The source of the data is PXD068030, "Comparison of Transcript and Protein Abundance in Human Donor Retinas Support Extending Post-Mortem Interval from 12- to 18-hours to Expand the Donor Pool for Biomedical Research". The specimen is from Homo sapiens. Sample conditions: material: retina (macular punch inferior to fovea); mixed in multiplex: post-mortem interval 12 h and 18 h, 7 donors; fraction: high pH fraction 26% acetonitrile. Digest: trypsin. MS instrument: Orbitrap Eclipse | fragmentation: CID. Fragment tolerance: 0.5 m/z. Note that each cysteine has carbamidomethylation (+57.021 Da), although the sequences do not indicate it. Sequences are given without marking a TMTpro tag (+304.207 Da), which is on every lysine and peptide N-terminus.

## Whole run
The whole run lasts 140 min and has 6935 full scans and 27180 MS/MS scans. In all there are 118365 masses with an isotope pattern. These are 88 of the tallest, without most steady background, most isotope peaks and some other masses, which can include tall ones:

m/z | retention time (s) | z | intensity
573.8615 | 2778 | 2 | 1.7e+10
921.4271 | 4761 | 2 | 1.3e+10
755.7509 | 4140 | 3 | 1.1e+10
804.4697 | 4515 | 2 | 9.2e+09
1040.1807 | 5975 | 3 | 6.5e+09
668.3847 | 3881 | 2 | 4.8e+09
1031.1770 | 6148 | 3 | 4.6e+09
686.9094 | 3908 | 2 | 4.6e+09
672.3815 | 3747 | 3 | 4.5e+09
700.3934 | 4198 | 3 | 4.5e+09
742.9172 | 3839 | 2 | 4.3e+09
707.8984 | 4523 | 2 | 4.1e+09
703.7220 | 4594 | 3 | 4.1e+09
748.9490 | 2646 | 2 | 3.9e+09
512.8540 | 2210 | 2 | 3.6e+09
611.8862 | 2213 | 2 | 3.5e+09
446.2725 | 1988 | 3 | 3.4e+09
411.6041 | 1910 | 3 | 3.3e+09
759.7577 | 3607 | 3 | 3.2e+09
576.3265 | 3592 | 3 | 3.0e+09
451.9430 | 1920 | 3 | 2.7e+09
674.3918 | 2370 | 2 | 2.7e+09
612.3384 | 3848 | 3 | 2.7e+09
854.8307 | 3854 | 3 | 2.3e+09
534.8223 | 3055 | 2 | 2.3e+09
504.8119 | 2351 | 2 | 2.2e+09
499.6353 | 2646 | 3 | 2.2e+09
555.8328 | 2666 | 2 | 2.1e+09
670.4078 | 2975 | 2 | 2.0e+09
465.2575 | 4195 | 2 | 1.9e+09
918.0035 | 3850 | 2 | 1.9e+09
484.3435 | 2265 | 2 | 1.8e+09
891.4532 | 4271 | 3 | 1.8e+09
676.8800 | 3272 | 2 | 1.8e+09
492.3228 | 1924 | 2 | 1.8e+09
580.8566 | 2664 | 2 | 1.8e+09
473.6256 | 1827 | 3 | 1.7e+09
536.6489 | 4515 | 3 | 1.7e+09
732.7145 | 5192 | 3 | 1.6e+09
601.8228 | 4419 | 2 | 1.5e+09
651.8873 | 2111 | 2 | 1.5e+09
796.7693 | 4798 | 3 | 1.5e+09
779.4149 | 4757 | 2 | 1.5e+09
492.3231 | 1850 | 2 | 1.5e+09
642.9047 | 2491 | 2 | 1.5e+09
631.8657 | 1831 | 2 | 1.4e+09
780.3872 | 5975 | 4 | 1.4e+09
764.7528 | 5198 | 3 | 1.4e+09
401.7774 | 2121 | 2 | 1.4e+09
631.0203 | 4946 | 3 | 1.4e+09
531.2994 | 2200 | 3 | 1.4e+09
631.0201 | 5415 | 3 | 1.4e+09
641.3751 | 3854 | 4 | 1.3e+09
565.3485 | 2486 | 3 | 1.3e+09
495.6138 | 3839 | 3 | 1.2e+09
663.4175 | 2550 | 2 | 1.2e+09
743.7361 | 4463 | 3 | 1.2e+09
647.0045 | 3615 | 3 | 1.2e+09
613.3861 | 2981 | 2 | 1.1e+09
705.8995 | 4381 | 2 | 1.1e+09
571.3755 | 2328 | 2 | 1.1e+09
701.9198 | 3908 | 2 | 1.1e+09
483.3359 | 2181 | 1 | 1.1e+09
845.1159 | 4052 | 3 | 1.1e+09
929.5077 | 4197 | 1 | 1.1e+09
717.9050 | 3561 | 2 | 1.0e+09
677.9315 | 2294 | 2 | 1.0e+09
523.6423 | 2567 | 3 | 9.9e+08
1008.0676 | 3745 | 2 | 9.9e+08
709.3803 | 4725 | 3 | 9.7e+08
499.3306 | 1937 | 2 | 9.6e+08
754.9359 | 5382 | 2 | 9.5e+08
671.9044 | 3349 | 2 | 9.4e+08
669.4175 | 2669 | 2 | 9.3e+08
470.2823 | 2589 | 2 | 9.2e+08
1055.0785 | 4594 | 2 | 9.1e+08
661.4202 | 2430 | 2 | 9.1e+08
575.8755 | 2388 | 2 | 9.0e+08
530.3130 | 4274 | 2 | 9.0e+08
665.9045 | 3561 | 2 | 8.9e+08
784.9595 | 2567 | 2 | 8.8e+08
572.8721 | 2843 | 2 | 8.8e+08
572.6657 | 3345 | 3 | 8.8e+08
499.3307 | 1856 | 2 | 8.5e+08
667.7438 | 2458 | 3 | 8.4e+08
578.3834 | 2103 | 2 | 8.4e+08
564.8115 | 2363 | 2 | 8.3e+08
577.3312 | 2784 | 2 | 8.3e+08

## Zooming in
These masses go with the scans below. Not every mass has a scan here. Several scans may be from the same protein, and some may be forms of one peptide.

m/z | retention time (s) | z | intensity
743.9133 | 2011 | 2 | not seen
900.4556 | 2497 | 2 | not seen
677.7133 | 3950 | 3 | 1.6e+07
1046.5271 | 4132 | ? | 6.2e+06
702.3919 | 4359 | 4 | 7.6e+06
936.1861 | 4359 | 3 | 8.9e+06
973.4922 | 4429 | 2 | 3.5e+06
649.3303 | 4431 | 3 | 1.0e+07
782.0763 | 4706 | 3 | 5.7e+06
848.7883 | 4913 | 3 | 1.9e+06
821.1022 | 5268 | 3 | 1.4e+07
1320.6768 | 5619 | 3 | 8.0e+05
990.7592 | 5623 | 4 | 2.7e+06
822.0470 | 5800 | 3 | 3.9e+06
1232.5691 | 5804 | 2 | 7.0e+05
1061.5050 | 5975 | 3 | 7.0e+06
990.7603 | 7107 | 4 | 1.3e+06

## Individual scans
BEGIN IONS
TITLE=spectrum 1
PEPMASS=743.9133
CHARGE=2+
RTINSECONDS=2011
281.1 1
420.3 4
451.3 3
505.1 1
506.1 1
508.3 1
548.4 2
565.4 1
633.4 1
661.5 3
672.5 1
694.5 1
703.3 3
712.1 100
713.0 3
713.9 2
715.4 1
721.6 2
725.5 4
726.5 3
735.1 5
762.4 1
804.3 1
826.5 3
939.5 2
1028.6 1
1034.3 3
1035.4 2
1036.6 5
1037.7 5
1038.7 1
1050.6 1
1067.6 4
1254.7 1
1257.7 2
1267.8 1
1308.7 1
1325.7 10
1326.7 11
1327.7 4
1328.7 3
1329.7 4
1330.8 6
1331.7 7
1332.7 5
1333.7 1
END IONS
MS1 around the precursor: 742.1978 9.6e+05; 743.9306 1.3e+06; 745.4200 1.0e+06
Candidate sequences:
  DQLTCNK [high, 90%]
From: Complement C3 (C3, P01024)
Explained peaks: y1 451.3 | y3 725.5 | y4 826.5 | y6 1067.6 | b1 420.3 | b3 661.5 | b6 1036.6 | prec-H2O^2+ 735.1

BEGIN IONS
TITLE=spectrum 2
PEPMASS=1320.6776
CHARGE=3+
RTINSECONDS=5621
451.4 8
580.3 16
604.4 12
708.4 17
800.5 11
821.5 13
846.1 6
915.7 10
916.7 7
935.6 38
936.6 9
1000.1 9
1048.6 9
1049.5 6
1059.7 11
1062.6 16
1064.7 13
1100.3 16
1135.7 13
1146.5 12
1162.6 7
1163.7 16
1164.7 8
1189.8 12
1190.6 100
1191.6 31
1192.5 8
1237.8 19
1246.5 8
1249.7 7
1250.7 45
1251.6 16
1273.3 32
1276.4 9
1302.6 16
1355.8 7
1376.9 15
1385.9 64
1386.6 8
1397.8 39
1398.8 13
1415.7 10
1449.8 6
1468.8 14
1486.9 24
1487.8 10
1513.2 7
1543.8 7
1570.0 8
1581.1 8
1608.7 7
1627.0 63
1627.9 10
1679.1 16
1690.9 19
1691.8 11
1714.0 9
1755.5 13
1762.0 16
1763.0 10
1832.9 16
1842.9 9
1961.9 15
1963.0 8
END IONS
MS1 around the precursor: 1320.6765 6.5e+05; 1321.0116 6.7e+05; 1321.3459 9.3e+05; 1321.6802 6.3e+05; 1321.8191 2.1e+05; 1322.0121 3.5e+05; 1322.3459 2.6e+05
Candidate sequences:
  GLEPVDFQPQAGFAAEGVESGTAFSDINLQEK [very high, 99%]
From: CXXC motif containing zinc binding protein (CZIB, Q9NWV4)
Explained peaks: y1 451.4 | y2 580.3 | y3 708.4 | y4 821.5 | y5 935.6 | y6 1048.6 | y7 1163.7 | y8 1250.7 | y9 1397.8 | y10 1468.8 | y11 1570.0 | y13 1714.0 | y14 1842.9 | y16^2+ 1000.1 | y17^2+ 1064.7 | y18^2+ 1100.3 | y19^2+ 1135.7 | y22^2+ 1273.3 | y24^2+ 1385.9 | y25^2+ 1449.8 | y27^2+ 1581.1 | y29^2+ 1679.1 | b3 604.4 | b5 800.5 | b6 915.7 | b7 1062.6 | b8 1190.6 | b10 1415.7 | b11 1486.9 | b12 1543.8 | b13^2+ 846.1 | b14 1762.0 | b15 1832.9 | b16 1961.9 | b18^2+ 1059.7 | b22^2+ 1246.5 | b24^2+ 1355.8 | b27^2+ 1513.2 | b31^2+ 1755.5 | y12-H2O 1608.7 | y24-H2O^2+ 1376.9 | a8 1162.6 | y21^2+ or b22-H2O^2+ 1237.8 | y12 or b29^2+ 1627.0 | b13 or b30^2+ 1690.9 | y5 13C 936.6 | y6 13C 1049.5 | y7 13C 1164.7 | b8 13C 1191.6 | y8 13C 1251.6 | y9 13C 1398.8 | b11 13C 1487.8 | b14 13C 1763.0 | b16 13C 1963.0

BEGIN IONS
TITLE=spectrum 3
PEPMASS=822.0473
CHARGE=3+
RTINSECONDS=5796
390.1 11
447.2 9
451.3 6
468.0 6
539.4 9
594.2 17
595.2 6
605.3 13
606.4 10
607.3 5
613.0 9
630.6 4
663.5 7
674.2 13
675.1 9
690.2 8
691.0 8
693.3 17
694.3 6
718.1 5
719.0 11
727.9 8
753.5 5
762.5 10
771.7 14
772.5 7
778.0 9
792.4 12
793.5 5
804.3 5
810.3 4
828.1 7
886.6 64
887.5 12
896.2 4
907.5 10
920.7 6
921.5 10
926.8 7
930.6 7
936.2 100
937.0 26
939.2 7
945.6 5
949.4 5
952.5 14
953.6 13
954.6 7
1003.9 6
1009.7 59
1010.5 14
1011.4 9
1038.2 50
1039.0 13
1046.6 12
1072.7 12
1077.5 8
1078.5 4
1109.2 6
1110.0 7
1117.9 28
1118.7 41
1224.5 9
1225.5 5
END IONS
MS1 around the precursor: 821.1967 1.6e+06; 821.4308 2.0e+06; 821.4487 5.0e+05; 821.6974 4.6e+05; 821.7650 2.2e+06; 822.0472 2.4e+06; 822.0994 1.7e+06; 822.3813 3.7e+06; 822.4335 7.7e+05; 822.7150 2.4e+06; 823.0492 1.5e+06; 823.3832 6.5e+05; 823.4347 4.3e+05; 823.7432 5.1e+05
Candidate sequences:
  QCQDLGAFTESMVVFGCPN [high, 90%]
From: Complement C3 (C3, P01024)
Explained peaks: y3 390.1 | y4 447.2 | y5 594.2 | y6 693.3 | y7 792.4 | b5 949.4 | b7 1077.5 | b8 1224.5 | b8^2+ 613.0 | b9^2+ 663.5 | b10^2+ 727.9 | b11^2+ 771.7 | b13^2+ 886.6 | b14^2+ 936.2 | b15^2+ 1009.7 | b16^2+ 1038.2 | b10-H2O^2+ 719.0 | b11-H2O^2+ 762.5 | b12-H2O^2+ 828.1 | b17-H2O^2+ 1109.2 | a5 921.5 | y5 13C 595.2 | y6 13C 694.3 | y7 13C 793.5 | b7 13C 1078.5 | b8 13C 1225.5

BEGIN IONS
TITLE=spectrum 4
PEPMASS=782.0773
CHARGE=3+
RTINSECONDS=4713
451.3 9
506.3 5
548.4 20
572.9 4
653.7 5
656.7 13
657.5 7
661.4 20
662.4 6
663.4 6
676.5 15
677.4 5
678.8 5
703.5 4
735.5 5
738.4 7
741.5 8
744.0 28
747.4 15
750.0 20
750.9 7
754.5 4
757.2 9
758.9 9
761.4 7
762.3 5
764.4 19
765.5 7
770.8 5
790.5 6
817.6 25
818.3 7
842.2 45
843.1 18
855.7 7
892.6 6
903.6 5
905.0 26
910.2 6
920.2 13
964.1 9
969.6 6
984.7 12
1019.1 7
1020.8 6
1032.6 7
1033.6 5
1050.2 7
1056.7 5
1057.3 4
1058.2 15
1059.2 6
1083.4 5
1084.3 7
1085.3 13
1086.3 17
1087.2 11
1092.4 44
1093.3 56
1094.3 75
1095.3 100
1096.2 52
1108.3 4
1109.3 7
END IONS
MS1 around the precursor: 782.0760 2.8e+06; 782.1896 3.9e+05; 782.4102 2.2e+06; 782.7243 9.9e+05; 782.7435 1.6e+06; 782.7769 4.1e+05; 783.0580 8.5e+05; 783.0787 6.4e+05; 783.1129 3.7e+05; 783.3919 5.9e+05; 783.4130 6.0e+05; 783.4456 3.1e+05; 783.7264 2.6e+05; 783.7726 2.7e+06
Candidate sequences:
  LQDEIQ(deam)NMKEEMAR [low, 55%]
  LQDEIQN(deam)MKEEMAR [very low, 15%]
From: Vimentin (VIM, P08670), if the peptide is right
Explained peaks for the first candidate: y4 506.3 | y8^2+ 656.7 | y11^2+ 842.2 | y13^2+ 964.1 | b3 661.4 | b4 790.5 | b5 903.6 | b6 1032.6 | b9^2+ 855.7 | b10^2+ 920.2 | b11^2+ 984.7 | b12^2+ 1050.2 | b3 13C 662.4 | b6 13C 1033.6

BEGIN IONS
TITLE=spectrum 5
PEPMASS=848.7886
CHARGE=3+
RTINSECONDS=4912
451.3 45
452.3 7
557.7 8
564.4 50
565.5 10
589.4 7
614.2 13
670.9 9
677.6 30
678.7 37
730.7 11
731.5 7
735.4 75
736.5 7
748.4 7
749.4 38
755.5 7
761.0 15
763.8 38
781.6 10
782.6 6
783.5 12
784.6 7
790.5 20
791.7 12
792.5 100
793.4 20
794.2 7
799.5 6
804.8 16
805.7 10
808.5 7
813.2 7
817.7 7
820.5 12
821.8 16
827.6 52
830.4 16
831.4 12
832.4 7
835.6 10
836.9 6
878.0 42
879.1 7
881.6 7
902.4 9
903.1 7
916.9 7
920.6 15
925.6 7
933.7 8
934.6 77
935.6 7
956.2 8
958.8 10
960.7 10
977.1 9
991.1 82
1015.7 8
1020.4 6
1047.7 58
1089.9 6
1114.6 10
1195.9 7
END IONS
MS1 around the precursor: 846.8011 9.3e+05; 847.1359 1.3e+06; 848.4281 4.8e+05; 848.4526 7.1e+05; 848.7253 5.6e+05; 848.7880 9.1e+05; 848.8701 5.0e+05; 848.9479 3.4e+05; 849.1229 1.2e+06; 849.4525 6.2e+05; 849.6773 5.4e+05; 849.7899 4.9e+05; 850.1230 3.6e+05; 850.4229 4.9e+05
Candidate sequences:
  DM(ox)TDISHGYEDLGLLLK [very high, 99%]
From: Dystonin (DST, Q03001)
Explained peaks: y1 451.3 | y2 564.4 | y3 677.6 | y4 790.5 | y6 960.7 | y11^2+ 781.6 | y13^2+ 881.6 | b4 783.5 | b8^2+ 589.4 | b9^2+ 670.9 | b10^2+ 735.4 | b13^2+ 878.0 | b14^2+ 934.6 | b15^2+ 991.1 | b16^2+ 1047.7 | b14-H2O^2+ 925.6 | y1 13C 452.3 | y2 13C 565.5 | b4 13C 784.6 | y4 13C 791.7

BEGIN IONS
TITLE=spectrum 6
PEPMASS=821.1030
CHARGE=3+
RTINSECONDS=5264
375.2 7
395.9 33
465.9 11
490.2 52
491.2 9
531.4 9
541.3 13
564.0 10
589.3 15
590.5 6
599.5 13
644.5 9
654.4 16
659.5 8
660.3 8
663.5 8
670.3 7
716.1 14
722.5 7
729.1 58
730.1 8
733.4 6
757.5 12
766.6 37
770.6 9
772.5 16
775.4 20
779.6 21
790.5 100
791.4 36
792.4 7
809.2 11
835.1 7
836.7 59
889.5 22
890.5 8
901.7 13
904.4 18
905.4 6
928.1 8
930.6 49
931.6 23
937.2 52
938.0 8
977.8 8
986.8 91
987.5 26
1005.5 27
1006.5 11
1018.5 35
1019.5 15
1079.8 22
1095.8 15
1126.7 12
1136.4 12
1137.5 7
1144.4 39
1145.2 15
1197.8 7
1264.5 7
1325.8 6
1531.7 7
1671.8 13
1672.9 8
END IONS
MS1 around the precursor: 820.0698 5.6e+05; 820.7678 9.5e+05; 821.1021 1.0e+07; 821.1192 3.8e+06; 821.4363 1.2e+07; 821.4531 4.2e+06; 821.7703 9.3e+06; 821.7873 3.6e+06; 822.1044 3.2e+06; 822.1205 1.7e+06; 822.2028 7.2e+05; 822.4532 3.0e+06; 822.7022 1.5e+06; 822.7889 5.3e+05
Candidate sequences:
  ILLQGTPVAQMTEDAVDAER [very high, 99%]
From: Complement C3 (C3, P01024)
Explained peaks: y3 375.2 | y4 490.2 | y5 589.3 | y7 775.4 | y8 904.4 | y9 1005.5 | y10 1136.4 | y11 1264.5 | y14 1531.7 | y14^2+ 766.6 | b2 531.4 | b3 644.5 | b4 772.5 | b6 930.6 | b6^2+ 465.9 | b8 1126.7 | b8^2+ 564.0 | b9 1197.8 | b9^2+ 599.5 | b10 1325.8 | b10^2+ 663.5 | b11^2+ 729.1 | b12^2+ 779.6 | b14^2+ 901.7 | b15^2+ 937.2 | b16^2+ 986.8 | b18^2+ 1079.8 | b19^2+ 1144.4 | y12-H2O^2+ 659.5 | b10-H2O^2+ 654.4 | b12-H2O^2+ 770.6 | b13-H2O^2+ 835.1 | b15-H2O^2+ 928.1 | b16-H2O^2+ 977.8 | y14-H2O^2+ or y7-H2O 757.5 | y4 13C 491.2 | y5 13C 590.5 | y8 13C 905.4 | b6 13C 931.6 | y9 13C 1006.5 | y10 13C 1137.5

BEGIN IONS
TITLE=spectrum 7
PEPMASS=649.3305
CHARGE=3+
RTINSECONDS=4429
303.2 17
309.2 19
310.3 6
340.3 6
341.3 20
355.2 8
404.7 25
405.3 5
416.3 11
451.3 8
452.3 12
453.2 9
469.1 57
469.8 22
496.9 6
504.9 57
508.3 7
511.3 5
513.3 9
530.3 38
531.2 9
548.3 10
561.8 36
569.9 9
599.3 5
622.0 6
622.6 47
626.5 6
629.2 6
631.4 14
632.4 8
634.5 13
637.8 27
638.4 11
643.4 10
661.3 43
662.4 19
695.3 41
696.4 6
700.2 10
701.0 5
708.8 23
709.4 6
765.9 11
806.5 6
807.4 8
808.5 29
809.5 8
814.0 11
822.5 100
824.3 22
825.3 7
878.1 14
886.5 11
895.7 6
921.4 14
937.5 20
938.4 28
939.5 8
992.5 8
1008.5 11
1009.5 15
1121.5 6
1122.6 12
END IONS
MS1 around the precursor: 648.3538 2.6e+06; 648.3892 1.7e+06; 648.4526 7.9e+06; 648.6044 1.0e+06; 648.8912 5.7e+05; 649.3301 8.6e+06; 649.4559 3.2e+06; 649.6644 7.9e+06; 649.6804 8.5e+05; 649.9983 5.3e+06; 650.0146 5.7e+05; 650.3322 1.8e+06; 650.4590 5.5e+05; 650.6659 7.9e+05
Candidate sequences:
  AGDFLEANYMNLQR [very high, 99%]
From: Complement C3 (C3, P01024)
Explained peaks: y2 303.2 | y3 416.3 | y4 530.3 | y5 661.3 | y6 824.3 | y7 938.4 | y7^2+ 469.8 | y8 1009.5 | y9^2+ 569.9 | y10^2+ 626.5 | b3 548.3 | b4 695.3 | b5 808.5 | b6 937.5 | b7 1008.5 | b7^2+ 504.9 | b8 1122.6 | b8^2+ 561.8 | b10^2+ 708.8 | b11^2+ 765.9 | b12^2+ 822.5 | b13^2+ 886.5 | y4-NH3 513.3 | y6-NH3 807.4 | y7-NH3 921.4 | y8-NH3 992.5 | y9-NH3 1121.5 | b9-H2O^2+ 634.5 | a2 405.3 | y4 13C 531.2 | y5 13C 662.4 | b4 13C 696.4 | b5 13C 809.5 | y6 13C 825.3 | y7 13C 939.5

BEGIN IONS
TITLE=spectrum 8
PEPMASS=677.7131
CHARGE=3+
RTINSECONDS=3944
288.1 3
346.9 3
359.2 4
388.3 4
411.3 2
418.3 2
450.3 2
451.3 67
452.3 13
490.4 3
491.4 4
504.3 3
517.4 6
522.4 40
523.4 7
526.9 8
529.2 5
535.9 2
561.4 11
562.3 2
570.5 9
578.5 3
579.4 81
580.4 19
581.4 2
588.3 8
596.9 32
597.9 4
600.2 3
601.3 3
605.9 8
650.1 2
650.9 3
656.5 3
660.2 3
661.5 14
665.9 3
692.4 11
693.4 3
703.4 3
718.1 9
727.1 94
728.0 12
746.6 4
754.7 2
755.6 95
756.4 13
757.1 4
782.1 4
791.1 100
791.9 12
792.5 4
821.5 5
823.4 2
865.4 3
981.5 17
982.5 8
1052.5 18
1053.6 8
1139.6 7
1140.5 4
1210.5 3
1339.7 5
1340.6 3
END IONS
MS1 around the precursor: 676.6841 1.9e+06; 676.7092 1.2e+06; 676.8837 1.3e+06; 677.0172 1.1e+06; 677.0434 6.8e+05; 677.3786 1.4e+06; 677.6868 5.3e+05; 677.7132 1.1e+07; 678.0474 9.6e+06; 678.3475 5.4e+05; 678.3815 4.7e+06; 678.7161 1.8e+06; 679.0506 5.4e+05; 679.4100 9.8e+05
Candidate sequences:
  SNLPEYTTEIAGK [moderate, 80%]
  SNLPEYTTEIGAK [very low, 10%]
From: Dystonin (DST, Q03001), if the peptide is right
Explained peaks for the first candidate: y1 451.3 | y3 579.4 | y4 692.4 | y4^2+ 346.9 | y5 821.5 | y5^2+ 411.3 | b8 1210.5 | b8^2+ 605.9 | b9 1339.7 | b10^2+ 727.1 | b12^2+ 791.1 | y2-H2O 490.4 | y2-NH3 491.4 | y3-H2O 561.4 | b3-H2O 601.3 | b8-H2O^2+ 596.9 | b9-H2O^2+ 661.5 | b10-H2O^2+ 718.1 | y1 13C 452.3 | y3 13C 580.4 | y4 13C 693.4 | b9 13C 1340.6

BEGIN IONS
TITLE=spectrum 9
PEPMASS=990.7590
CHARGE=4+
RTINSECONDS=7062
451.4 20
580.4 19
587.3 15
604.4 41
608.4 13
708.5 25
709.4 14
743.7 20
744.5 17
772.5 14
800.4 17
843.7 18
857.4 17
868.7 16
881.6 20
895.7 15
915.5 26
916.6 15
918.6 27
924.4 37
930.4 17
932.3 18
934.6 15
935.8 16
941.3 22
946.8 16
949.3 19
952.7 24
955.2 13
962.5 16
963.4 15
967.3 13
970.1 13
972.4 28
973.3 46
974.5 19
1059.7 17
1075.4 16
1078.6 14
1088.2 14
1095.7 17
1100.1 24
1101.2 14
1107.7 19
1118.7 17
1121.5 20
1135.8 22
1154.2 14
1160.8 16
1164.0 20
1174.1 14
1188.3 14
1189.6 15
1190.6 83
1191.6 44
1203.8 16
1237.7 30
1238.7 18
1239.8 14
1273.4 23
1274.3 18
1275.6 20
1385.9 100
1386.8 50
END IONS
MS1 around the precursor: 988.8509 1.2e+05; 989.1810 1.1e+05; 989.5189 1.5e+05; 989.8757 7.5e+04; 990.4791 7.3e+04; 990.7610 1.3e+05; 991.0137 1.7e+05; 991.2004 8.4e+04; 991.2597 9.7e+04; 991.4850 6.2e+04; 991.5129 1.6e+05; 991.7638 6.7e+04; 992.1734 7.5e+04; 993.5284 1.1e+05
The same neutral mass as scan 2, in a different charge state, but 24 min later. The peaks in common include that scan's b8, b18^2+, y1, y2, y3, y18^2+, y19^2+ and y24^2+.
Candidate sequences:
  GLEPVDFQPQAGFAAEGVESGTAFSDINLQEK [high, 90%]
From: CXXC motif containing zinc binding protein (CZIB, Q9NWV4)
Explained peaks: y1 451.4 | y2 580.4 | y3 708.5 | y13^2+ 857.4 | y18^2+ 1100.1 | y19^2+ 1135.8 | y24^2+ 1385.9 | b3 604.4 | b6 915.5 | b8 1190.6 | b18^2+ 1059.7 | a5 or b12^2+ 772.5 | y21^2+ or b22-H2O^2+ 1237.7 | y22^2+ or b23-H2O^2+ 1273.4 | y3 13C 709.4 | b6 13C 916.6 | b8 13C 1191.6

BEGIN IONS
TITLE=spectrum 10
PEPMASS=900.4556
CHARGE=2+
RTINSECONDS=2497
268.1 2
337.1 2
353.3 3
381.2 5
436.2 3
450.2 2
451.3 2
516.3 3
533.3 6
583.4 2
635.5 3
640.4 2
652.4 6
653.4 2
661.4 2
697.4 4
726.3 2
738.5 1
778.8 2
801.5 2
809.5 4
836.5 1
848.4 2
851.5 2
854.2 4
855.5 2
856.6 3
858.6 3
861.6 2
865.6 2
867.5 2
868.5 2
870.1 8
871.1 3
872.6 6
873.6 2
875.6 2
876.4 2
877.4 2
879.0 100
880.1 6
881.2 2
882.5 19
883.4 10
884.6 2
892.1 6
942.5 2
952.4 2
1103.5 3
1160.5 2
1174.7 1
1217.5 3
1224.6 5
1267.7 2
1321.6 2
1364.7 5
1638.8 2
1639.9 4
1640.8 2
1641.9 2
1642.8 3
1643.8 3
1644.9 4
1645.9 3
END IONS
Candidate sequences:
  MFGGPGTASR(cit)PSSSR [very low, 35%]
From: Vimentin (VIM, P08670), if the peptide is right
Explained peaks: y5 533.3 | y11 1103.5 | y13 1217.5 | b2 583.4 | b3 640.4 | b4 697.4 | b10 1267.7 | y5-NH3 516.3

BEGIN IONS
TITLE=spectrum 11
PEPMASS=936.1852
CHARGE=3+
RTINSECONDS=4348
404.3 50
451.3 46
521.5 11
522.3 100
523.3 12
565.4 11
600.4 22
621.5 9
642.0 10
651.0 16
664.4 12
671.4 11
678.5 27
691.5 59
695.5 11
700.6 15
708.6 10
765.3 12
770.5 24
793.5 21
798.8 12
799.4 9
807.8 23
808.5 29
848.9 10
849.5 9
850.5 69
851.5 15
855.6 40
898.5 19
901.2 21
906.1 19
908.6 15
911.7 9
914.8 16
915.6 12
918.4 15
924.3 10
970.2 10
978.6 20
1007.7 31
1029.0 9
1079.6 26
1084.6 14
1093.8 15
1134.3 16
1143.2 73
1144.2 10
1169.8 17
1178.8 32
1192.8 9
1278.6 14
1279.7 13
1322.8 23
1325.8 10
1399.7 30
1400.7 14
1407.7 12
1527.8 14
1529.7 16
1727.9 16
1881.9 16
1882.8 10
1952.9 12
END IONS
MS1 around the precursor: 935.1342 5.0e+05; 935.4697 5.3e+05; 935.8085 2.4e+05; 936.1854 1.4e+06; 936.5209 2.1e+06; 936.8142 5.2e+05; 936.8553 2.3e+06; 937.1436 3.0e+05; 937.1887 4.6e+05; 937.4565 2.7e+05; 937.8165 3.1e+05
Candidate sequences:
  VPVAVQGEDTVQSLTQGDGVAK [very high, 99%]
From: Complement C3 (C3, P01024)
Explained peaks: y1 451.3 | y2 522.3 | y3 621.5 | y4 678.5 | y5 793.5 | y6 850.5 | y7 978.6 | y8 1079.6 | y9 1192.8 | y10 1279.7 | y11 1407.7 | b1 404.3 | b3 600.4 | b4 671.4 | b5 770.5 | b6 898.5 | b8 1084.6 | b10^2+ 651.0 | b11 1399.7 | b11^2+ 700.6 | b12 1527.8 | b14 1727.9 | b17^2+ 1007.7 | b19^2+ 1093.8 | b20^2+ 1143.2 | b21^2+ 1178.8 | y11-H2O^2+ 695.5 | b11-H2O^2+ 691.5 | b14-H2O^2+ 855.6 | b15-H2O^2+ 906.1 | b16-H2O^2+ 970.2 | b20-H2O^2+ 1134.3 | b21-H2O^2+ 1169.8 | y2 13C 523.3 | y6 13C 851.5 | b11 13C 1400.7

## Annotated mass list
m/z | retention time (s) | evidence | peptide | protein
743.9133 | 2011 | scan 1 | DQLTCNK | C3
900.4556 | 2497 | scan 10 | MFGGPGTASR(cit)PSSSR (only a guess) | VIM, if the peptide is right
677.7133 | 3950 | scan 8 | SNLPEYTTEIAGK (uncertain) | DST, if the peptide is right
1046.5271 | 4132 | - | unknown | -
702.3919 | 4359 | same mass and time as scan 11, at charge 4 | VPVAVQGEDTVQSLTQGDGVAK | C3
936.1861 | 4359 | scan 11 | VPVAVQGEDTVQSLTQGDGVAK | C3
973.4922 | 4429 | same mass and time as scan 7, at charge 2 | AGDFLEANYMNLQR | C3
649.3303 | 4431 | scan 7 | AGDFLEANYMNLQR | C3
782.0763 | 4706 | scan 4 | LQDEIQ(deam)NMKEEMAR (uncertain) | VIM, if the peptide is right
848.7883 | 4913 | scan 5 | DM(ox)TDISHGYEDLGLLLK | DST
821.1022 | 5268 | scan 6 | ILLQGTPVAQMTEDAVDAER | C3
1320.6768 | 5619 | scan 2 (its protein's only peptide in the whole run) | GLEPVDFQPQAGFAAEGVESGTAFSDINLQEK | CZIB (rests on one peptide)
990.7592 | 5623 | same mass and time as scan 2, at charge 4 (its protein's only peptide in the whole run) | GLEPVDFQPQAGFAAEGVESGTAFSDINLQEK | CZIB (rests on one peptide)
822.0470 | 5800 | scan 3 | QCQDLGAFTESMVVFGCPN | C3
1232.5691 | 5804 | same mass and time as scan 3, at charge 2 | QCQDLGAFTESMVVFGCPN | C3
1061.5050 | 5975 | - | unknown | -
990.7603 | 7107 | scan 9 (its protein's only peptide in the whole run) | GLEPVDFQPQAGFAAEGVESGTAFSDINLQEK | CZIB (rests on one peptide)

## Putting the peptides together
- Scans 1, 3, 6, 7 and 11: 5 peptides of Complement C3 (C3, P01024). These scans cover residues 387-408, 980-999, 1172-1185, 1354-1360 and 1645-1663 of its 1663 residues.